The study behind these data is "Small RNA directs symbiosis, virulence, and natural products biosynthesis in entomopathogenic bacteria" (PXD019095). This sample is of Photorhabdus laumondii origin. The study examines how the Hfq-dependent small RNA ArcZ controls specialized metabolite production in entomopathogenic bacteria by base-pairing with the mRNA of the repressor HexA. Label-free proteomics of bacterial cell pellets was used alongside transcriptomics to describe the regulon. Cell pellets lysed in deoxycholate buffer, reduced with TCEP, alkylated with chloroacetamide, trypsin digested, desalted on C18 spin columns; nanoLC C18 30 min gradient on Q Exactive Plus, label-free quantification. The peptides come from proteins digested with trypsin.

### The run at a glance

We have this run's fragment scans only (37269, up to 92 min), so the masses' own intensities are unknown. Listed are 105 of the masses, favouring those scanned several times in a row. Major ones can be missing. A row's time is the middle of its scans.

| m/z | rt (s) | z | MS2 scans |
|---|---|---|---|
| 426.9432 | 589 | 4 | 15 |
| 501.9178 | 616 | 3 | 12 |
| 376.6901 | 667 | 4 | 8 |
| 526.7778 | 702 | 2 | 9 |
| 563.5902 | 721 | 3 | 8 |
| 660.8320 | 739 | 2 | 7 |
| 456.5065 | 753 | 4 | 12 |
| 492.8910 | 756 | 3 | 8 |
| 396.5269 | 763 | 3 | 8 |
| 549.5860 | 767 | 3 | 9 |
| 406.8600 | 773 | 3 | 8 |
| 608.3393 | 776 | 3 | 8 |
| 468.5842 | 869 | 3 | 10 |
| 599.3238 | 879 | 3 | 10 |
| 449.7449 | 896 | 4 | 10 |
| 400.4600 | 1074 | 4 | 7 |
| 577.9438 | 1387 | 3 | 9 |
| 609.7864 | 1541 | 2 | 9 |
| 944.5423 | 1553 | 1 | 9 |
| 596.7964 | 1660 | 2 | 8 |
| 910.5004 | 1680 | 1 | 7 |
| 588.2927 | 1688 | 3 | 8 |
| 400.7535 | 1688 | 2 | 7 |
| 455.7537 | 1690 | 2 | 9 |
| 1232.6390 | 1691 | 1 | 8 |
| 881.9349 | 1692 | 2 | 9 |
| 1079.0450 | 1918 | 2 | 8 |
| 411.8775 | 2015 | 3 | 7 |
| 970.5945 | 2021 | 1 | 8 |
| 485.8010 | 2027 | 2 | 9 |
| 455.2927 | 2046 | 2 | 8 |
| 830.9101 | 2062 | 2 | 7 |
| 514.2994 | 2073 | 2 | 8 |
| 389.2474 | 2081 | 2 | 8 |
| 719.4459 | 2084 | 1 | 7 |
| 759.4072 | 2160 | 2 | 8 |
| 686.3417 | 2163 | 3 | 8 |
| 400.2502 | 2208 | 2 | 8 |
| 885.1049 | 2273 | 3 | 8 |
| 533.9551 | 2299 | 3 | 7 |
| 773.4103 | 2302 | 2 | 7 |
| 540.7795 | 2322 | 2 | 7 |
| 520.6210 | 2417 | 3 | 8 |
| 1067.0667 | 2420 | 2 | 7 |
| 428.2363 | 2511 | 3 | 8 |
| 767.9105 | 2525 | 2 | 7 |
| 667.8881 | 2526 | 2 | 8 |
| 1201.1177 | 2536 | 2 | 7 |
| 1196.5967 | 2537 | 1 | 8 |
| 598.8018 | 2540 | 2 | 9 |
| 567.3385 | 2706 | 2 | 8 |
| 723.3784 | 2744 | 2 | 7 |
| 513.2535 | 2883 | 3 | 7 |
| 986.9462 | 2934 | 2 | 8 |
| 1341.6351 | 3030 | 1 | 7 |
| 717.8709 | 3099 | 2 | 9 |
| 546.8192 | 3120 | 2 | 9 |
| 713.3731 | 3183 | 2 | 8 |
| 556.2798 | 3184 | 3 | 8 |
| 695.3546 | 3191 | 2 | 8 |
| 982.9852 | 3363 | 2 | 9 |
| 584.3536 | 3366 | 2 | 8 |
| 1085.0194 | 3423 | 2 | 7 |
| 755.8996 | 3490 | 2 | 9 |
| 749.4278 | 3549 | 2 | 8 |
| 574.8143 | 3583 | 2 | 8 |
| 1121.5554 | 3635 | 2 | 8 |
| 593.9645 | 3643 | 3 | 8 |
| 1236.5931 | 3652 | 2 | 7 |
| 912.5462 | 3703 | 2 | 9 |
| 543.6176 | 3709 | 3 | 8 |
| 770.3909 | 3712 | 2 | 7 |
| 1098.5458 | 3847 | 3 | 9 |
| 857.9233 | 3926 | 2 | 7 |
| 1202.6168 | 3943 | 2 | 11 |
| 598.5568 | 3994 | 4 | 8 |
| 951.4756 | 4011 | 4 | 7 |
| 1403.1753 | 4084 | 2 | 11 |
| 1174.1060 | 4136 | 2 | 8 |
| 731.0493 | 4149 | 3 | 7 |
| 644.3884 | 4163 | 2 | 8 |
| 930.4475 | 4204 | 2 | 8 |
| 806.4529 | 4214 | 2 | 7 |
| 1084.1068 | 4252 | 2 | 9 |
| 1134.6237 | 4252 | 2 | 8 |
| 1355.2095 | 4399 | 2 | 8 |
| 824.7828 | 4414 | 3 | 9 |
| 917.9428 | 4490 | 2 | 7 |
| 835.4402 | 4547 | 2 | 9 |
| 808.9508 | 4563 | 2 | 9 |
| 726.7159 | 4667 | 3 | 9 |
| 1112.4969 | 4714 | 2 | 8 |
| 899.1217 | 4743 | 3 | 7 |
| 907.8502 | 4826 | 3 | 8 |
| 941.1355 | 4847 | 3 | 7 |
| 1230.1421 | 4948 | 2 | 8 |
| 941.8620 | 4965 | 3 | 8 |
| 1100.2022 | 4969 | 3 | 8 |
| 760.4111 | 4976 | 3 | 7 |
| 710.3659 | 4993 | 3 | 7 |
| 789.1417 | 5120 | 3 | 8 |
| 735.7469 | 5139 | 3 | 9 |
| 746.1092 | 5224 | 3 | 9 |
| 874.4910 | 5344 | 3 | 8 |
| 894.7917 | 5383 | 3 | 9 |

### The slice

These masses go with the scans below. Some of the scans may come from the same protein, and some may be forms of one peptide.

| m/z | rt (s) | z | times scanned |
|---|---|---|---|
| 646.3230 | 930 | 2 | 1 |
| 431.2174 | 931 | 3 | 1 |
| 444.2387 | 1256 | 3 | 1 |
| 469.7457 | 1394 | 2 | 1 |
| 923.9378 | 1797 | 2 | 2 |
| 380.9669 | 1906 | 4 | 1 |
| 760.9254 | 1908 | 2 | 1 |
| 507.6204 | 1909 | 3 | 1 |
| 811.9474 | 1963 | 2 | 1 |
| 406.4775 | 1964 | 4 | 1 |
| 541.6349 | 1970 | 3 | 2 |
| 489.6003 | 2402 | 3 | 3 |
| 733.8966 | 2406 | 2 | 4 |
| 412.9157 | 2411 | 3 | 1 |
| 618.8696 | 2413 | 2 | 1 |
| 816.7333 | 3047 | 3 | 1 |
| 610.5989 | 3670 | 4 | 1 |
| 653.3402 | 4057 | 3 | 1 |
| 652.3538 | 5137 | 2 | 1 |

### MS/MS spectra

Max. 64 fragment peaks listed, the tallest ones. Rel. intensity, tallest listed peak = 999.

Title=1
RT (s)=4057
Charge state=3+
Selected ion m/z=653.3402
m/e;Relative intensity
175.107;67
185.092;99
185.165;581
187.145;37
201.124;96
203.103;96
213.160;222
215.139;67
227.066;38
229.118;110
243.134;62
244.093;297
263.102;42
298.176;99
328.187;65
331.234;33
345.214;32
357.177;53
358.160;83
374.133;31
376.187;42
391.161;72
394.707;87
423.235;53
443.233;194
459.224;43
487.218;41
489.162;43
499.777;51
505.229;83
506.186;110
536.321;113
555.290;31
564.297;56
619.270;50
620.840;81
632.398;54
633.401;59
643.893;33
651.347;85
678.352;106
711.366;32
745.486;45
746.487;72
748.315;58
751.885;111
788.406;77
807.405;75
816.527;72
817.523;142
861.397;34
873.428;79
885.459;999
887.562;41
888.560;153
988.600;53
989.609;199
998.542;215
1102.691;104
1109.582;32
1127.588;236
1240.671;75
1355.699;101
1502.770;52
Leading candidate: VLDQFDIELPHDLFTR 99%
Fragment annotation: 185.165 is a2, 201.124 is internal-LD-CO, 213.160 is b2, 215.139 is internal-IE-CO, 229.118 is internal-LD, 243.134 is internal-IE, 244.093 is internal-DQ, 263.102 is internal-FD, 328.187 is b3, 357.177 is internal-LDQ, 358.160 is internal-DIE, 376.187 is internal-FDI, 391.161 is internal-DQF, 394.707 is y6++, 423.235 is y3, 443.233 is y7++, 499.777 is y8++, 505.229 is internal-FDIE, 506.186 is internal-DQFD, 536.321 is y4, 555.290 is y9-H2O++, 564.297 is y9++, 620.840 is y10++, 651.347 is y5, 678.352 is y11++, 751.885 is y12++, 788.406 is y6, 807.405 is y13-NH3++, 873.428 is y14++, 885.459 is y7, 998.542 is y8, 1109.582 is y9-H2O, 1127.588 is y9, 1240.671 is y10, 1355.699 is y11, 1502.770 is y12
Another precursor seems to contribute: TTLTAAITTVLAK, 2+, precursor 652.40. Ions: 203.103 is b2, 331.234 is y3, 632.398 is y6, 745.486 is y7, 816.527 is y8, 887.562 is y9, 988.600 is y10

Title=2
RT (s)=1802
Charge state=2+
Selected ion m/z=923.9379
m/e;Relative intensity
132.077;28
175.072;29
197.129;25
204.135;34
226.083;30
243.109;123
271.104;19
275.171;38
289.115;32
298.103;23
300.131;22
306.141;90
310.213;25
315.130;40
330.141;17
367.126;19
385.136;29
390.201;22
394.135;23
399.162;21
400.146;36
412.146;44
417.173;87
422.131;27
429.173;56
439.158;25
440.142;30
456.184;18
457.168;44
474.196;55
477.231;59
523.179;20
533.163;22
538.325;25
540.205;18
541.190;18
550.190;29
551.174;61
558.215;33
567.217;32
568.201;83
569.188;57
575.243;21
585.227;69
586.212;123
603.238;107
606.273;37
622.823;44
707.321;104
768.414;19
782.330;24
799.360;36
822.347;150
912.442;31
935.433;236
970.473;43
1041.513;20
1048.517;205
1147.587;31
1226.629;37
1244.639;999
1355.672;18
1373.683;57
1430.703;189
Leading candidate: SSNQGEPVILDTESDAGK 99%
Fragment annotation: 175.072 is b2, 197.129 is internal-PV, 204.135 is y2, 243.109 is internal-NQ, 271.104 is b3-H2O, 275.171 is y3, 289.115 is b3, 300.131 is internal-NQG, 310.213 is internal-PVI, 315.130 is internal-QGE, 330.141 is internal-SNQ, 390.201 is y4, 399.162 is b4-H2O, 400.146 is b4-NH3, 417.173 is b4, 429.173 is internal-NQGE, 456.184 is b5-H2O, 457.168 is b5-NH3, 474.196 is b5, 477.231 is y5, 538.325 is internal-PVILD, 575.243 is a6, 585.227 is b6-H2O, 586.212 is b6-NH3, 603.238 is b6, 606.273 is y6, 622.823 is y12++, 707.321 is y7, 782.330 is b8-NH3, 799.360 is b8, 822.347 is y8, 912.442 is b9, 935.433 is y9, 1048.517 is y10, 1147.587 is y11, 1226.629 is y12-H2O, 1244.639 is y12, 1355.672 is y13-H2O, 1373.683 is y13, 1430.703 is y14

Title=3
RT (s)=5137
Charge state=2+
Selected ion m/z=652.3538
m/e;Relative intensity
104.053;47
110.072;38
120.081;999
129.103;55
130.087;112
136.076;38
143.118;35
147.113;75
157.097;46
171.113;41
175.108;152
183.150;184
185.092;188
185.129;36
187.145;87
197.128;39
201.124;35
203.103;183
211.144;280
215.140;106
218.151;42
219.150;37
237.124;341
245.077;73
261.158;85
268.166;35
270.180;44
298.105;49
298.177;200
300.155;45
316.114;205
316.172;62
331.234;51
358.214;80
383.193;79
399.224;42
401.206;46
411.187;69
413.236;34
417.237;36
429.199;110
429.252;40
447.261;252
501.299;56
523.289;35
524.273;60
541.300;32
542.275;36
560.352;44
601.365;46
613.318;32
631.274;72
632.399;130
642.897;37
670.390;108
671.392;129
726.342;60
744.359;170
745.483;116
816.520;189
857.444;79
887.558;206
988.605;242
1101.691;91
Leading candidate: EDAIIMALPLFA 99%
Fragment annotation: 104.053 is imm M, 120.081 is imm F, 183.150 is internal-LP-CO, 185.129 is internal-AI, 211.144 is internal-LP, 237.124 is y2, 245.077 is b2, 261.158 is internal-LF, 298.105 is b3-H2O, 300.155 is internal-DAI, 316.114 is b3, 316.172 is internal-IMA, 358.214 is internal-IIM, 401.206 is a4, 411.187 is b4-H2O, 413.236 is internal-DAII, 429.199 is b4, 429.252 is y4-H2O, 447.261 is y4, 524.273 is b5-H2O, 744.359 is b7, 857.444 is b8
Another precursor seems to contribute: TTLTAAITTVLAK, 2+, precursor 652.40. Ions: 147.113 is y1, 203.103 is b2, 218.151 is y2, 331.234 is y3, 417.237 is b4, 632.399 is y6, 745.483 is y7, 816.520 is y8, 887.558 is y9, 988.605 is y10, 1101.691 is y11

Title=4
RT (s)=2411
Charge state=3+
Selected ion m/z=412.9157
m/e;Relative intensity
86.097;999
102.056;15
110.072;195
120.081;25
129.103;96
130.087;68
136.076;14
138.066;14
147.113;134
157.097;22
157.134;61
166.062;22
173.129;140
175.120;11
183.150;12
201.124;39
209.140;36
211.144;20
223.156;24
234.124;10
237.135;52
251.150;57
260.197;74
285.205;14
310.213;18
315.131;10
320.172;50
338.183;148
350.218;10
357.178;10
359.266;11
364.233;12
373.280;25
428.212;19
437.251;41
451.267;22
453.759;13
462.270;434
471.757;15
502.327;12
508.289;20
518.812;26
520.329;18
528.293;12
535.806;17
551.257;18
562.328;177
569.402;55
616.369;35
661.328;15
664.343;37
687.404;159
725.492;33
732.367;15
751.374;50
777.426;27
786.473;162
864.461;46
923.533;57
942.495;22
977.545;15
Leading candidate: ISIHVANELLK 99%
Fragment annotation: 86.097 is imm L/I, 102.056 is imm E, 110.072 is imm H, 129.103 is y1-H2O, 130.087 is y1-NH3, 147.113 is y1, 173.129 is a2, 201.124 is b2, 209.140 is internal-HV-CO, 223.156 is internal-IH-CO, 237.135 is internal-HV, 251.150 is internal-IH, 260.197 is y2, 315.131 is internal-ANE, 320.172 is internal-SIH-H2O, 338.183 is internal-SIH, 350.218 is internal-IHV, 357.178 is internal-NEL, 373.280 is y3, 428.212 is internal-ANEL, 437.251 is internal-SIHV, 451.267 is b4, 453.759 is y8-NH3++, 462.270 is y8++, 502.327 is y4, 518.812 is y9++, 562.328 is y10++, 616.369 is y5, 687.404 is y6, 786.473 is y7, 864.461 is b8, 923.533 is y8, 977.545 is b9

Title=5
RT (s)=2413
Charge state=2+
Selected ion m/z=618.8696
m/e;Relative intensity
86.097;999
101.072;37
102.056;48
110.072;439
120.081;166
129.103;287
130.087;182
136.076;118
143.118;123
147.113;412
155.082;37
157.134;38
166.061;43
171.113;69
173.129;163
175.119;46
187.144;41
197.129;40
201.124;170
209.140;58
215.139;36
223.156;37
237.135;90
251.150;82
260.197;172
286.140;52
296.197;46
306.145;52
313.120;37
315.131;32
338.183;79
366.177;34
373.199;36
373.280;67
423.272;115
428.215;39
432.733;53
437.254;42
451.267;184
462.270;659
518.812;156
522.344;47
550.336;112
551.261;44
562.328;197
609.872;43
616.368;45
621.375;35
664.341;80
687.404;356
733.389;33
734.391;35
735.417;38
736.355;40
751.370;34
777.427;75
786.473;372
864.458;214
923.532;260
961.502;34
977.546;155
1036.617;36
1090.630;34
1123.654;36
The same neutral mass as scan 4, in a different charge state and at about the same time. Recurring here: that scan's y3, y5, y6, y7, y8, y8++, y9++ and y10++.
Leading candidate: ISIHVANELLK 99%
Fragment annotation: 86.097 is imm L/I, 102.056 is imm E, 110.072 is imm H, 129.103 is y1-H2O, 130.087 is y1-NH3, 143.118 is internal-VA-CO, 147.113 is y1, 171.113 is internal-VA, 173.129 is a2, 201.124 is b2, 209.140 is internal-HV-CO, 223.156 is internal-IH-CO, 237.135 is internal-HV, 251.150 is internal-IH, 260.197 is y2, 296.197 is b3-H2O, 315.131 is internal-ANE, 338.183 is internal-SIH, 373.280 is y3, 423.272 is a4, 428.215 is internal-ANEL, 432.733 is b8++, 437.254 is internal-SIHV, 451.267 is b4, 462.270 is y8++, 518.812 is y9++, 522.344 is a5, 550.336 is b5, 562.328 is y10++, 616.368 is y5, 621.375 is b6, 687.404 is y6, 735.417 is b7, 786.473 is y7, 864.458 is b8, 923.532 is y8, 977.546 is b9, 1036.617 is y9, 1090.630 is b10, 1123.654 is y10

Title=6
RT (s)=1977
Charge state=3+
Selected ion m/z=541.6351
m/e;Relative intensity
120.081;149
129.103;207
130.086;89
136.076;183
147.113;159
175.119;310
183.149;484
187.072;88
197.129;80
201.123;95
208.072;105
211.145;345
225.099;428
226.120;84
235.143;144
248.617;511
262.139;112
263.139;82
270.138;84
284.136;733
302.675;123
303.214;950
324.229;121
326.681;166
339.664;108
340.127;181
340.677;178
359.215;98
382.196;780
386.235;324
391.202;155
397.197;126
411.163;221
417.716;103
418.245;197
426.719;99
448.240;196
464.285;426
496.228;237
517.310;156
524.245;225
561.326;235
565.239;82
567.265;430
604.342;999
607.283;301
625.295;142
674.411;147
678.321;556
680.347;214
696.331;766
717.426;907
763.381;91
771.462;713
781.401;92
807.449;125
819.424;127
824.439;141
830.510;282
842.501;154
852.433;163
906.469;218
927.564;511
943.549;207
Leading candidate: unassigned

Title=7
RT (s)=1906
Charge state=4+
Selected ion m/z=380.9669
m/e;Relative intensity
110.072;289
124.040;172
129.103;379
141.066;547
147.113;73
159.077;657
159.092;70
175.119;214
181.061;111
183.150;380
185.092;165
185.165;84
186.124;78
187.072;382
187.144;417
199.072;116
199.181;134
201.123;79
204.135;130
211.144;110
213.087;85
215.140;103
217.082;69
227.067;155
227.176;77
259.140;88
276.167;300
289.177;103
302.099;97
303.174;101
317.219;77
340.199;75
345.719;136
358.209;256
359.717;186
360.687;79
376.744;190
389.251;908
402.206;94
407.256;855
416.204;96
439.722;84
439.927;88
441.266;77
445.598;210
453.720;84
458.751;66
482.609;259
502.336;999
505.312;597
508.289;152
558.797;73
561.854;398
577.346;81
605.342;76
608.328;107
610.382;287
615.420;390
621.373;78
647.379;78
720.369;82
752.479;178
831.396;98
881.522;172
Leading candidate: GEDPIKEHLLLTR 99%
Fragment annotation: 110.072 is imm H, 159.077 is a2, 175.119 is y1, 183.150 is internal-PI-CO, 185.092 is internal-DP-CO, 186.124 is y3-H2O++, 187.072 is b2, 187.144 is internal-LT-CO, 199.181 is internal-LL-CO, 211.144 is internal-PI, 213.087 is internal-DP, 215.140 is internal-LT, 227.176 is internal-LL, 259.140 is y2-NH3, 276.167 is y2, 302.099 is b3, 376.744 is y6++, 389.251 is y3, 407.256 is y10+++, 441.266 is y7++, 445.598 is y11+++, 453.720 is b8++, 502.336 is y4, 505.312 is y8++, 508.289 is internal-IKEH, 561.854 is y9++, 605.342 is internal-PIKEH, 610.382 is y10++, 615.420 is y5, 752.479 is y6, 881.522 is y7

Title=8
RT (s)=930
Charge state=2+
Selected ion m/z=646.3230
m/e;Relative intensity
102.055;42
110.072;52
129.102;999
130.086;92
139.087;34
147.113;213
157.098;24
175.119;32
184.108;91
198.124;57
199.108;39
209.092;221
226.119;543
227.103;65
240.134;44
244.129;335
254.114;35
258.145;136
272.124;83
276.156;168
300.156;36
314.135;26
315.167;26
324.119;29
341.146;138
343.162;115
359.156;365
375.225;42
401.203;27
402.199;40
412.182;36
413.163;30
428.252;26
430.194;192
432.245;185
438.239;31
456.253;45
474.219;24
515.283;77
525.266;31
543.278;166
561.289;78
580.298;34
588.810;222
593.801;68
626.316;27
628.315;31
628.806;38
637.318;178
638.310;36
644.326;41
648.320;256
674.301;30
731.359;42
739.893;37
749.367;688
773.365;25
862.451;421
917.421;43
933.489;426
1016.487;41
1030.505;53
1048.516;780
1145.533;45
Leading candidate: DKDALTSEGVEK 99%
Fragment annotation: 102.055 is imm E, 129.102 is y1-H2O, 130.086 is y1-NH3, 147.113 is y1, 157.098 is internal-GV, 226.119 is b2-H2O, 227.103 is b2-NH3, 244.129 is b2, 258.145 is y2-H2O, 276.156 is y2, 300.156 is internal-DAL, 315.167 is internal-KDA, 341.146 is b3-H2O, 359.156 is b3, 375.225 is y3, 401.203 is internal-DALT, 402.199 is a4, 412.182 is b4-H2O, 413.163 is b4-NH3, 428.252 is internal-KDAL, 430.194 is b4, 432.245 is y4, 515.283 is a5, 525.266 is b5-H2O, 543.278 is b5, 561.289 is y5, 580.298 is y11-NH3++, 588.810 is y11++, 626.316 is b6-H2O, 637.318 is precursor-H2O++, 644.326 is b6, 648.320 is y6, 731.359 is b7, 749.367 is y7, 862.451 is y8, 917.421 is b9, 933.489 is y9, 1016.487 is b10, 1030.505 is y10-H2O, 1048.516 is y10, 1145.533 is b11

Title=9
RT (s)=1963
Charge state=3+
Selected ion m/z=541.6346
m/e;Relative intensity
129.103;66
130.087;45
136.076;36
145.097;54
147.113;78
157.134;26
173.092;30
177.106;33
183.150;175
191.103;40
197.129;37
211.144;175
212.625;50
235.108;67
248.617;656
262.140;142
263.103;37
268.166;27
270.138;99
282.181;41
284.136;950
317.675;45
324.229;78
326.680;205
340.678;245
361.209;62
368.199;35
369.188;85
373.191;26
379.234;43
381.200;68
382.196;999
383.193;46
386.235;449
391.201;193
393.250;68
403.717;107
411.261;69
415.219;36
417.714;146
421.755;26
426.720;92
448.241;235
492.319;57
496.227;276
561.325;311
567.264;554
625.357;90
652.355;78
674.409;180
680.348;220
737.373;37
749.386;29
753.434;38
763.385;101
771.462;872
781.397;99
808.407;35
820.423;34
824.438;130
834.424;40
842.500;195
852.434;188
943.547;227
Leading candidate: RSHDALTAPLLSVDK 99%
Fragment annotation: 129.103 is y1-H2O, 130.087 is y1-NH3, 145.097 is internal-TA-CO, 147.113 is y1, 173.092 is internal-TA, 183.150 is internal-PL-CO, 191.103 is b3++, 211.144 is internal-PL, 248.617 is b4++, 262.140 is y2, 282.181 is internal-APL, 284.136 is b5++, 324.229 is internal-PLL, 340.678 is b6++, 361.209 is y3, 381.200 is b3, 382.196 is b7-H2O++, 386.235 is y7++, 391.201 is b7++, 411.261 is internal-PLLS, 415.219 is internal-LSVD, 417.714 is b8-H2O++, 421.755 is y8++, 426.720 is b8++, 448.241 is y4, 496.227 is b4, 561.325 is y5, 567.264 is b5, 625.357 is internal-PLLSVD, 652.355 is a6, 674.409 is y6, 680.348 is b6, 763.385 is b7-H2O, 771.462 is y7, 781.397 is b7, 824.438 is a8, 834.424 is b8-H2O, 842.500 is y8, 852.434 is b8, 943.547 is y9

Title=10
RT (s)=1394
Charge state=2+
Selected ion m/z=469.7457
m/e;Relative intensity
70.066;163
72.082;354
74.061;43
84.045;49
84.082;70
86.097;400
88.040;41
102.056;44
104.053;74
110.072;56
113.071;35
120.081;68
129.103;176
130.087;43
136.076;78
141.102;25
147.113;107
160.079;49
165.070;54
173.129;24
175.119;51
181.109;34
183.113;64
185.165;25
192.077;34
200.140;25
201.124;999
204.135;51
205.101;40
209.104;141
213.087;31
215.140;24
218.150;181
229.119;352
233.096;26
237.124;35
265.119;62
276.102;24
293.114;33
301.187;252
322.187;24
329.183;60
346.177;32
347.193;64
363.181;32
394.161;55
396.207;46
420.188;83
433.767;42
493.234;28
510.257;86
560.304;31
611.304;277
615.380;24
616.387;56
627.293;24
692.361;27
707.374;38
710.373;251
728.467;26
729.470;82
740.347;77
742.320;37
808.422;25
Leading candidate: DLVTYEAK 99%
Fragment annotation: 72.082 is imm V, 74.061 is imm T, 84.045 is imm E-H2O, 84.082 is imm K-NH3, 86.097 is imm L/I, 88.040 is a1, 102.056 is imm E, 129.103 is y1-H2O, 130.087 is y1-NH3, 136.076 is imm Y, 147.113 is y1, 200.140 is y2-H2O, 201.124 is a2, 218.150 is y2, 229.119 is b2, 237.124 is internal-TY-CO, 265.119 is internal-TY, 293.114 is internal-YE, 329.183 is y3-H2O, 347.193 is y3, 394.161 is internal-TYE, 493.234 is y4-NH3, 510.257 is y4, 611.304 is y5, 692.361 is y6-H2O, 710.373 is y6

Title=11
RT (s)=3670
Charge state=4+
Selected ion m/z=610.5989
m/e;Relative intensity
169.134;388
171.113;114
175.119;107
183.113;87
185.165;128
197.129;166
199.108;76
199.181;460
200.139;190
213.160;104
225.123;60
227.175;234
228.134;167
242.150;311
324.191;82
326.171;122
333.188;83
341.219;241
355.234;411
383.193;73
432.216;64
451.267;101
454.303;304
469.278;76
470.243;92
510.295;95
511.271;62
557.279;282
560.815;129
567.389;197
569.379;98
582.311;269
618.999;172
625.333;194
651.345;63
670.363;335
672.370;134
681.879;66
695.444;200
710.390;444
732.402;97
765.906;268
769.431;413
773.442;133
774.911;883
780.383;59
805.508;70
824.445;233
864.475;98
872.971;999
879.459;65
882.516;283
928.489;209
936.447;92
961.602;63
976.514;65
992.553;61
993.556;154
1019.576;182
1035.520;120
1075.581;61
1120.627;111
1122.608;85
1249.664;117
Leading candidate: LLQVLQPVEGIETHLVISHSAR 99%
Fragment annotation: 169.134 is internal-PV-CO, 171.113 is internal-GI, 175.119 is y1, 185.165 is internal-VL-CO, 197.129 is internal-PV, 199.181 is a2, 200.139 is internal-QV-CO, 213.160 is internal-VL, 227.175 is b2, 228.134 is internal-QV, 242.150 is internal-LQ, 326.171 is internal-PVE, 333.188 is y3, 341.219 is internal-LQV, 355.234 is b3, 383.193 is internal-PVEG, 451.267 is internal-THLV, 454.303 is b4, 469.278 is internal-QVLQ, 470.243 is y4, 510.295 is y9++, 557.279 is y5, 560.815 is y10++, 567.389 is b5, 582.311 is y16+++, 625.333 is y11++, 670.363 is y6, 681.879 is y12++, 695.444 is b6, 710.390 is y13++, 765.906 is y14-H2O++, 769.431 is y7, 774.911 is y14++, 824.445 is y15++, 872.971 is y16++, 882.516 is y8, 928.489 is y17-NH3++, 1019.576 is y9, 1120.627 is y10, 1249.664 is y11

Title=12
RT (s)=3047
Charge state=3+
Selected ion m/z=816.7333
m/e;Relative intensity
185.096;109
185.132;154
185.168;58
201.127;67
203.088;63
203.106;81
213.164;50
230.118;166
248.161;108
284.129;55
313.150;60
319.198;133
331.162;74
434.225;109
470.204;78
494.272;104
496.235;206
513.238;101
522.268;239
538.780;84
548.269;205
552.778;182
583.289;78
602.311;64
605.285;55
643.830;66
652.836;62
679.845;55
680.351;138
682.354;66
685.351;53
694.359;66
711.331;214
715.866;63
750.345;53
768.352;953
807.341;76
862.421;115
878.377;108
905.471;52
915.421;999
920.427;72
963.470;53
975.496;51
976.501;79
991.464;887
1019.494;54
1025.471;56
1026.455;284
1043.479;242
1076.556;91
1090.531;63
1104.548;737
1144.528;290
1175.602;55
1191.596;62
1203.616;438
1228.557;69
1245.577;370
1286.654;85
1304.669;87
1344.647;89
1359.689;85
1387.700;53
Leading candidate: IAAEHPGWEIVTTQFGYNDATK 99%
Fragment annotation: 185.096 is internal-TT-H2O, 185.168 is internal-IV-CO, 201.127 is internal-VT, 203.106 is internal-TT, 213.164 is internal-IV, 230.118 is internal-TQ, 248.161 is y2, 313.150 is internal-TTQ-H2O, 319.198 is y3, 331.162 is internal-TTQ, 434.225 is y4, 470.204 is internal-PGWE, 494.272 is a5, 496.235 is b9++, 513.238 is y9-H2O++, 522.268 is b5, 548.269 is y5, 552.778 is b10++, 583.289 is internal-PGWEI, 602.311 is b11++, 643.830 is b12-H2O++, 652.836 is b12++, 682.354 is internal-PGWEIV, 694.359 is b13-H2O++, 711.331 is y6, 750.345 is y7-H2O, 768.352 is y7, 862.421 is b8, 915.421 is y8, 963.470 is a9, 991.464 is b9, 1025.471 is y9-H2O, 1026.455 is y9-NH3, 1043.479 is y9, 1076.556 is a10, 1104.548 is b10, 1144.528 is y10, 1203.616 is b11, 1228.557 is y11-NH3, 1245.577 is y11, 1286.654 is b12-H2O, 1304.669 is b12, 1344.647 is y12, 1387.700 is b13-H2O

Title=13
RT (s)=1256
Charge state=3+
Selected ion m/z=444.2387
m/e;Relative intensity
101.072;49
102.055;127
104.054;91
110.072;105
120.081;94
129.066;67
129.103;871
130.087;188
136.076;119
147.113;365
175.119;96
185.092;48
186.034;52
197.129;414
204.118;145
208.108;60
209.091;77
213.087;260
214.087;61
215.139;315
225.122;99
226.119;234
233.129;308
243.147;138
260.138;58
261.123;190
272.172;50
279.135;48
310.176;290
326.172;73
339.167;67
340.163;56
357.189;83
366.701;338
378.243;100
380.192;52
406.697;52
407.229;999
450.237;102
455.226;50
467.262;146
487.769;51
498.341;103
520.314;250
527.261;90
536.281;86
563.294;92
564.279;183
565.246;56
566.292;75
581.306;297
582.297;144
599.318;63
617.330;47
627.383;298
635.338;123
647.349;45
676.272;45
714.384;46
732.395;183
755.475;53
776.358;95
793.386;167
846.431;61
Leading candidate: ELNKNPDIPYK 99%
Fragment annotation: 102.055 is a1, 129.103 is y1-H2O, 130.087 is y1-NH3, 136.076 is imm Y, 147.113 is y1, 185.092 is internal-PD-CO, 204.118 is y3++, 213.087 is internal-PD, 214.087 is internal-PD iso1, 215.139 is a2, 225.122 is b2-H2O, 233.129 is internal-PY-CO, 243.147 is internal-NK, 261.123 is internal-PY, 310.176 is y2, 326.172 is internal-PDI, 339.167 is b3-H2O, 357.189 is internal-NKN, 366.701 is y6++, 407.229 is y3, 455.226 is internal-KNPD, 467.262 is b4-H2O, 487.769 is y8++, 520.314 is y4, 536.281 is y9-NH3++, 581.306 is b5-H2O, 599.318 is b5, 617.330 is y5-H2O, 635.338 is y5, 714.384 is y6-H2O, 732.395 is y6, 793.386 is b7-H2O, 846.431 is y7

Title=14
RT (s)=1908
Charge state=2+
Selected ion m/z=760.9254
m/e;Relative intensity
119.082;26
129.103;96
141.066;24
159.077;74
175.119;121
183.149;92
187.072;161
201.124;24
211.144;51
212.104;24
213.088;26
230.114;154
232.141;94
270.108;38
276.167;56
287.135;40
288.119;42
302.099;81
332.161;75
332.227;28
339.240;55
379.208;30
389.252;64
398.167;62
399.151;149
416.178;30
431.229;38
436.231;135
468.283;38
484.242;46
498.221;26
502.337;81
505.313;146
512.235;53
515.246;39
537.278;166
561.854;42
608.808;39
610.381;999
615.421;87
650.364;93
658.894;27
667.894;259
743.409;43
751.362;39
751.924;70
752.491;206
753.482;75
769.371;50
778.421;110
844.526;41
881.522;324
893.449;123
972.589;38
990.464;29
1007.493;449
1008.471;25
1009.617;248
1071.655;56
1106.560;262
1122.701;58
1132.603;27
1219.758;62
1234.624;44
Same neutral mass as scan 7, in a different charge state and at about the same time. The peaks in common include scan 7's y2, y3, y4, y5, y7, y8++, y9++ and y10++.
Leading candidate: GEDPIKEHLLLTR 99%
Fragment annotation: 159.077 is a2, 175.119 is y1, 183.149 is internal-PI-CO, 187.072 is b2, 211.144 is internal-PI, 213.088 is internal-DP, 276.167 is y2, 302.099 is b3, 339.240 is internal-PIK, 389.252 is y3, 399.151 is b4, 468.283 is internal-PIKE, 484.242 is a5, 502.337 is y4, 505.313 is y8++, 512.235 is b5, 561.854 is y9++, 610.381 is y10++, 615.421 is y5, 658.894 is y11-H2O++, 667.894 is y11++, 751.362 is b7-H2O, 751.924 is precursor-H2O++, 769.371 is b7, 881.522 is y7, 1009.617 is y8, 1122.701 is y9, 1132.603 is b10, 1219.758 is y10
Another precursor seems to contribute: GETQVNDQLTGFGR, 2+, precursor 761.37. Ions: 232.141 is y2, 288.119 is b3, 379.208 is y3, 416.178 is b4, 436.231 is y4, 515.246 is b5, 537.278 is y5, 650.364 is y6, 778.421 is y7, 893.449 is y8, 1007.493 is y9, 1106.560 is y10, 1234.624 is y11

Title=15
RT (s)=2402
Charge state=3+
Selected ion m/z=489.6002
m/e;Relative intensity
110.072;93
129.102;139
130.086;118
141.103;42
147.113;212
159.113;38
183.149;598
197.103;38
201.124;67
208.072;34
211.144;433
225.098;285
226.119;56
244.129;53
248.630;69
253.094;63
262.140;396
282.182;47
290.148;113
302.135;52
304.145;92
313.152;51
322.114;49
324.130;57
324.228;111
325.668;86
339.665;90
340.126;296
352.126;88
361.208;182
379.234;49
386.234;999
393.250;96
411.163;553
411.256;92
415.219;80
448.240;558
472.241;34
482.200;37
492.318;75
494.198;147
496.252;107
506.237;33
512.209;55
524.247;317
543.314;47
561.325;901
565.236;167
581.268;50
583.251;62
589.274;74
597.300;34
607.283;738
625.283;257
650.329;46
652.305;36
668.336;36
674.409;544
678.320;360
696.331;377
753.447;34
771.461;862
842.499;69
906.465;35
Relative to scan 9, the neutral mass is about 156.10 Da lighter. Recurring here: that scan's y2, y3, y4, y5, y6, y7, y7++ and y8. Shifted by that mass, divided by the ion's charge: that scan's b3 to 225.098 (b2 here), b4 to 340.126 (b3 here), b5 to 411.163 (b4 here), b6 to 524.247 (b5 here), b7++ to 313.152 (b6++ here).
Leading candidate: SHDALTAPLLSVDK 99%
Fragment annotation: 110.072 is imm H, 129.102 is y1-H2O, 130.086 is y1-NH3, 147.113 is y1, 183.149 is internal-PL-CO, 197.103 is a2, 201.124 is internal-LS, 211.144 is internal-PL, 225.098 is b2, 244.129 is y2-H2O, 253.094 is internal-HD, 262.140 is y2, 282.182 is internal-APL, 302.135 is internal-SVD, 304.145 is b6-H2O++, 313.152 is b6++, 322.114 is b3-H2O, 324.130 is internal-HDA, 324.228 is internal-PLL, 339.665 is b7-H2O++, 340.126 is b3, 361.208 is y3, 386.234 is y7++, 411.163 is b4, 411.256 is internal-PLLS, 415.219 is internal-LSVD, 448.240 is y4, 496.252 is a5, 506.237 is b5-H2O, 524.247 is b5, 543.314 is y5-H2O, 561.325 is y5, 607.283 is b6-H2O, 668.336 is a7, 674.409 is y6, 678.320 is b7-H2O, 696.331 is b7, 753.447 is y7-H2O, 771.461 is y7, 842.499 is y8, 906.465 is b9

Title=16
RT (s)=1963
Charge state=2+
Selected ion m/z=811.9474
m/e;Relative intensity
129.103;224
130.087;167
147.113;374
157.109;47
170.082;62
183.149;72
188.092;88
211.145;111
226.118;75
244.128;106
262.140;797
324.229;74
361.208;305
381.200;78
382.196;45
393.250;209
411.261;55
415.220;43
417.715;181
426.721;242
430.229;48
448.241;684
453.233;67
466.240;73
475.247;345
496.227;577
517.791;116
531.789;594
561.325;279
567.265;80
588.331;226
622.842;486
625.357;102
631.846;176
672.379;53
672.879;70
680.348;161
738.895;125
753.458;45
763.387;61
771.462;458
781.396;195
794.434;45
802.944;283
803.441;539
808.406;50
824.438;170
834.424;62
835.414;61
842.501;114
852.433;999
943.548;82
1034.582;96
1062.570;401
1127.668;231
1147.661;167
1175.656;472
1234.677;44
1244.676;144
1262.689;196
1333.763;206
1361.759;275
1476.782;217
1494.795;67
Same neutral mass as scan 9, in a different charge state and at about the same time. The peaks in common include that scan's y1, y2, y3, y4, y5, y7, y8 and y9.
Leading candidate: RSHDALTAPLLSVDK 99%
Fragment annotation: 129.103 is y1-H2O, 130.087 is y1-NH3, 147.113 is y1, 183.149 is internal-PL-CO, 211.145 is internal-PL, 244.128 is y2-H2O, 262.140 is y2, 324.229 is internal-PLL, 361.208 is y3, 381.200 is b3, 382.196 is b7-H2O++, 411.261 is internal-PLLS, 415.220 is internal-LSVD, 417.715 is b8-H2O++, 426.721 is b8++, 430.229 is y4-H2O, 448.241 is y4, 466.240 is b9-H2O++, 475.247 is b9++, 496.227 is b4, 531.789 is b10++, 561.325 is y5, 567.265 is b5, 588.331 is b11++, 622.842 is b12-H2O++, 625.357 is internal-PLLSVD, 631.846 is b12++, 672.379 is b13-H2O++, 672.879 is b13-H2O++ iso1, 680.348 is b6, 738.895 is b14++, 753.458 is y7-H2O, 763.387 is b7-H2O, 771.462 is y7, 781.396 is b7, 802.944 is precursor-H2O++, 803.441 is precursor-NH3++, 824.438 is a8, 834.424 is b8-H2O, 835.414 is b8-NH3, 842.501 is y8, 852.433 is b8, 943.548 is y9, 1034.582 is a10, 1062.570 is b10, 1127.668 is y11, 1147.661 is a11, 1175.656 is b11, 1234.677 is a12, 1244.676 is b12-H2O, 1262.689 is b12, 1333.763 is a13, 1361.759 is b13, 1476.782 is b14

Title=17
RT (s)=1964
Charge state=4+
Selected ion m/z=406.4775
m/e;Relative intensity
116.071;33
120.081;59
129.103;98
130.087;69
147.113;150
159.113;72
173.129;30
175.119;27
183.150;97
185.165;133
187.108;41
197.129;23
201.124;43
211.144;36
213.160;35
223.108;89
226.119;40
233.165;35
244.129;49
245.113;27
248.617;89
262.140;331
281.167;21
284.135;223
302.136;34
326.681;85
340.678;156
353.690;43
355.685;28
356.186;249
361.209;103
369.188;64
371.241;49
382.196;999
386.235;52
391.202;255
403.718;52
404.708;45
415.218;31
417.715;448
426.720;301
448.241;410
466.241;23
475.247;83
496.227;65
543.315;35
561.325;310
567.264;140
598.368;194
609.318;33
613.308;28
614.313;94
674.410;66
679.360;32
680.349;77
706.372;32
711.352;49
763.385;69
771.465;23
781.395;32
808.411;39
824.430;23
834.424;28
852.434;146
Same neutral mass as scan 16, at another charge and at about the same time. Shared peaks include that scan's b8++, b9++, y1, y2, y3, y4, y5 and y7.
Leading candidate: RSHDALTAPLLSVDK 99%
Fragment annotation: 129.103 is y1-H2O, 130.087 is y1-NH3, 147.113 is y1, 159.113 is internal-SV-CO, 173.129 is internal-LS-CO, 183.150 is internal-PL-CO, 187.108 is internal-SV, 201.124 is internal-LS, 211.144 is internal-PL, 244.129 is y2-H2O, 245.113 is y2-NH3, 248.617 is b4++, 262.140 is y2, 281.167 is y5++, 284.135 is b5++, 302.136 is internal-SVD, 340.678 is b6++, 361.209 is y3, 382.196 is b7-H2O++, 386.235 is y7++, 391.202 is b7++, 415.218 is internal-LSVD, 417.715 is b8-H2O++, 426.720 is b8++, 448.241 is y4, 466.241 is b9-H2O++, 475.247 is b9++, 496.227 is b4, 543.315 is y5-H2O, 561.325 is y5, 567.264 is b5, 674.410 is y6, 680.349 is b6, 763.385 is b7-H2O, 771.465 is y7, 781.395 is b7, 824.430 is a8, 834.424 is b8-H2O, 852.434 is b8

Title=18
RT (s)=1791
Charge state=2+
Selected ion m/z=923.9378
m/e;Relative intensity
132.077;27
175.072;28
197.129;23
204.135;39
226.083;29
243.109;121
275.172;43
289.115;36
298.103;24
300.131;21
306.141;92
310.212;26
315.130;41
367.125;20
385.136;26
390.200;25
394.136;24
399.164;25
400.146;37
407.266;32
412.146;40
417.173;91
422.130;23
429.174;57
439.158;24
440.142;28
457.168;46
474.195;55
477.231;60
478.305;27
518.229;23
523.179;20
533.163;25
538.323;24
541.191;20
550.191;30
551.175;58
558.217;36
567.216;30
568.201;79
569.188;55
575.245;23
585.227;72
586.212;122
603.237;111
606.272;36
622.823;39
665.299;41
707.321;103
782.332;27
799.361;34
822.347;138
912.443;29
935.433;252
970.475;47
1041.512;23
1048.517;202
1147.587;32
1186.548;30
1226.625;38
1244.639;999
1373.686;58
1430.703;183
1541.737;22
The same precursor as scan 2 and at about the same time. Recurring here: that scan's y8, y9, y10, y11, y12, y12++, y13 and y14.
Leading candidate: SSNQGEPVILDTESDAGK 99%
Fragment annotation: 175.072 is b2, 197.129 is internal-PV, 204.135 is y2, 243.109 is internal-NQ, 275.172 is y3, 289.115 is b3, 300.131 is internal-NQG, 310.212 is internal-PVI, 315.130 is internal-QGE, 390.200 is y4, 399.164 is b4-H2O, 400.146 is b4-NH3, 417.173 is b4, 429.174 is internal-NQGE, 457.168 is b5-NH3, 474.195 is b5, 477.231 is y5, 538.323 is internal-PVILD, 575.245 is a6, 585.227 is b6-H2O, 586.212 is b6-NH3, 603.237 is b6, 606.272 is y6, 622.823 is y12++, 707.321 is y7, 782.332 is b8-NH3, 799.361 is b8, 822.347 is y8, 912.443 is b9, 935.433 is y9, 1048.517 is y10, 1147.587 is y11, 1226.625 is y12-H2O, 1244.639 is y12, 1373.686 is y13, 1430.703 is y14, 1541.737 is y15-NH3

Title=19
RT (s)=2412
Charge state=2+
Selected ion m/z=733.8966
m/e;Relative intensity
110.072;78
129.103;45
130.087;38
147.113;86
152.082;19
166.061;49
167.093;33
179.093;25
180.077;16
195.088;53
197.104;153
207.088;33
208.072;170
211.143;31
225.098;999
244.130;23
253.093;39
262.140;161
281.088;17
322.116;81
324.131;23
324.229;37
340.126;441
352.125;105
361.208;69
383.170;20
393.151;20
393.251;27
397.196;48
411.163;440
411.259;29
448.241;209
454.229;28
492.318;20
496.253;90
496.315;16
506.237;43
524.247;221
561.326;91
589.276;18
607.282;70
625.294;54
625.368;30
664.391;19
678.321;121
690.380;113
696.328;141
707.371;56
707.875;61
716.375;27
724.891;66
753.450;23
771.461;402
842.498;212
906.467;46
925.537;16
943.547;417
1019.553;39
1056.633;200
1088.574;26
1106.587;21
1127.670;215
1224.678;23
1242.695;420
Same neutral mass as scan 15, in a different charge state and at about the same time. Shared peaks include that scan's b9, y1, y2, y3, y4, y5, y7 and y8.
Leading candidate: SHDALTAPLLSVDK 99%
Fragment annotation: 110.072 is imm H, 129.103 is y1-H2O, 130.087 is y1-NH3, 147.113 is y1, 197.104 is a2, 207.088 is b2-H2O, 211.143 is internal-PL, 225.098 is b2, 244.130 is y2-H2O, 253.093 is internal-HD, 262.140 is y2, 322.116 is b3-H2O, 324.131 is internal-HDA, 324.229 is internal-PLL, 340.126 is b3, 361.208 is y3, 383.170 is a4, 393.151 is b4-H2O, 397.196 is b8++, 411.163 is b4, 411.259 is internal-PLLS, 448.241 is y4, 496.253 is a5, 506.237 is b5-H2O, 524.247 is b5, 561.326 is y5, 607.282 is b6-H2O, 625.294 is b6, 678.321 is b7-H2O, 690.380 is y13++, 696.328 is b7, 724.891 is precursor-H2O++, 753.450 is y7-H2O, 771.461 is y7, 842.498 is y8, 906.467 is b9, 925.537 is y9-H2O, 943.547 is y9, 1019.553 is b10, 1056.633 is y10, 1088.574 is b11-H2O, 1106.587 is b11, 1127.670 is y11, 1224.678 is y12-H2O, 1242.695 is y12

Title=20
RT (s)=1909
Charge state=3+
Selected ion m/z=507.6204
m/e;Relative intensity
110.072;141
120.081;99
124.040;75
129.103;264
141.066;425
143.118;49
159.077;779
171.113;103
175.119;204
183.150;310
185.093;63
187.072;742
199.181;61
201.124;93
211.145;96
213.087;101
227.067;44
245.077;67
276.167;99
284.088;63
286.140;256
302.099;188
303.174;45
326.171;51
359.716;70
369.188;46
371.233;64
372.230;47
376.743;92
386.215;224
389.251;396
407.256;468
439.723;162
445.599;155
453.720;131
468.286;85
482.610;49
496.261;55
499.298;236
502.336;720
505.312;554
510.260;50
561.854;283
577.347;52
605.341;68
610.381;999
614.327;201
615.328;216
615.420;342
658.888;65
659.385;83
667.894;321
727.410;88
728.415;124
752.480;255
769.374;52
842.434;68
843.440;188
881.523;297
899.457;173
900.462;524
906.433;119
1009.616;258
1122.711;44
The same neutral mass as scan 7, in a different charge state and at about the same time. Shared peaks include scan 7's y6, y6++, y7, y8++, y9++, y10++, y10+++ and y11+++.
Leading candidate: GEDPIKEHLLLTR 99%
Fragment annotation: 110.072 is imm H, 159.077 is a2, 175.119 is y1, 183.150 is internal-PI-CO, 185.093 is internal-DP-CO, 187.072 is b2, 211.145 is internal-PI, 213.087 is internal-DP, 227.067 is internal-ED-H2O, 245.077 is internal-ED, 276.167 is y2, 284.088 is b3-H2O, 302.099 is b3, 326.171 is internal-DPI, 371.233 is internal-IKE, 376.743 is y6++, 389.251 is y3, 407.256 is y10+++, 445.599 is y11+++, 453.720 is b8++, 468.286 is internal-PIKE, 502.336 is y4, 505.312 is y8++, 510.260 is b9++, 561.854 is y9++, 605.341 is internal-PIKEH, 610.381 is y10++, 615.420 is y5, 658.888 is y11-H2O++, 659.385 is y11-NH3++, 667.894 is y11++, 752.480 is y6, 769.374 is b7, 881.523 is y7, 906.433 is b8, 1009.616 is y8, 1122.711 is y9

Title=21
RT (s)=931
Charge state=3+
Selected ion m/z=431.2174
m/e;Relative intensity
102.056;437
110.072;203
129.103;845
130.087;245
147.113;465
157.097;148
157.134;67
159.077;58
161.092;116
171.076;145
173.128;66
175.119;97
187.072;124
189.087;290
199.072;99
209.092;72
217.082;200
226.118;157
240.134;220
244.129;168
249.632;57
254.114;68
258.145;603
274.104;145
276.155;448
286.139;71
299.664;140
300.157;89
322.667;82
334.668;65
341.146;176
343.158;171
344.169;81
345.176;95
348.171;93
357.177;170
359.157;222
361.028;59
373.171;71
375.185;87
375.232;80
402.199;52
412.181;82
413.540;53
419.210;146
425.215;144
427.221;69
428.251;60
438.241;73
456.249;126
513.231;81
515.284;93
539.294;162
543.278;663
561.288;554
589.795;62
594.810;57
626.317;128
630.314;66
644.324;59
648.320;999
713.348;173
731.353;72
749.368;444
The same neutral mass as scan 8, in a different charge state and at about the same time. Shared peaks include scan 8's b5, b6, b7, y1, y2, y5, y6 and y7.
Leading candidate: DKDALTSEGVEK 99%
Fragment annotation: 102.056 is imm E, 129.103 is y1-H2O, 130.087 is y1-NH3, 147.113 is y1, 157.097 is internal-GV, 159.077 is internal-DA-CO, 161.092 is internal-TS-CO, 171.076 is b3-H2O++, 187.072 is internal-DA, 189.087 is internal-TS, 199.072 is internal-SE-H2O, 217.082 is internal-SE, 226.118 is b2-H2O, 244.129 is b2, 258.145 is y2-H2O, 274.104 is internal-SEG, 276.155 is y2, 286.139 is internal-EGV, 300.157 is internal-DAL, 322.667 is b6++, 341.146 is b3-H2O, 357.177 is b7-H2O++, 359.157 is b3, 373.171 is internal-SEGV, 375.185 is y7++, 412.181 is b4-H2O, 425.215 is precursor-H2O+++, 428.251 is internal-KDAL, 515.284 is a5, 543.278 is b5, 561.288 is y5, 626.317 is b6-H2O, 630.314 is y6-H2O, 644.324 is b6, 648.320 is y6, 713.348 is b7-H2O, 731.353 is b7, 749.368 is y7

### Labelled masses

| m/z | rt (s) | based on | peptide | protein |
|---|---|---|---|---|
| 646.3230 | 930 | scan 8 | DKDALTSEGVEK | minD |
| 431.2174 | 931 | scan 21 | DKDALTSEGVEK | minD |
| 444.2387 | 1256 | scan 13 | ELNKNPDIPYK | Toxin-antitoxin system HicB family antitoxin (A0A6L9JEY2) |
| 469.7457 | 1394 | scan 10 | DLVTYEAK | Toxin-antitoxin system HicB family antitoxin (A0A6L9JEY2) |
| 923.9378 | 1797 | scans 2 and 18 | SSNQGEPVILDTESDAGK | minD |
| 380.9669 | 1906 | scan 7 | GEDPIKEHLLLTR | minD |
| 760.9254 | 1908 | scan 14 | GEDPIKEHLLLTR | minD |
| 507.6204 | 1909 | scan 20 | GEDPIKEHLLLTR | minD |
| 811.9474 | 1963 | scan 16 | RSHDALTAPLLSVDK | rpmF |
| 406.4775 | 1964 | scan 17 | RSHDALTAPLLSVDK | rpmF |
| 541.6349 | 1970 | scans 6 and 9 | RSHDALTAPLLSVDK | rpmF |
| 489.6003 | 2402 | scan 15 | SHDALTAPLLSVDK | rpmF |
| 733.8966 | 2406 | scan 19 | SHDALTAPLLSVDK | rpmF |
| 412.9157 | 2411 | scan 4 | ISIHVANELLK | lsrB |
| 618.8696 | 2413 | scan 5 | ISIHVANELLK | lsrB |
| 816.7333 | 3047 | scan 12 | IAAEHPGWEIVTTQFGYNDATK | lsrB |
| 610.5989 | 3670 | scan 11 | LLQVLQPVEGIETHLVISHSAR | ubiX |
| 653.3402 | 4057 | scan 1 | VLDQFDIELPHDLFTR | ubiX |
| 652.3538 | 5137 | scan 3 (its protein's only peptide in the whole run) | EDAIIMALPLFA | rimI (rests on one peptide) |

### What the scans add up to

- Scans 1 and 11: 2 peptides of Flavin prenyltransferase UbiX (ubiX, A0A6L9JP80). These scans cover residues 20-41 and 170-185 of its 194 residues.
- Scans 2, 7, 8, 14, 18, 20 and 21: 3 peptides of Septum site-determining protein MinD (minD, A0A6L9JKR5). These scans cover residues 93-104, 170-182 and 220-237 of its 270 residues.
- Scans 4, 5 and 12: 2 peptides of Autoinducer 2-binding protein LsrB (lsrB, Q7MB18). These scans cover residues 177-198 and 273-283 of its 339 residues.
- Scans 9, 15, 16, 17 and 19: 2 peptides of Large ribosomal subunit protein bL32 (rpmF, Q7N382). These scans cover residues 17-31 of its 56 residues.
- Scans 10 and 13: 2 peptides of Toxin-antitoxin system HicB family antitoxin (GPY51_01155, A0A6L9JEY2). These scans cover residues 31-38 and 60-70 of its 115 residues.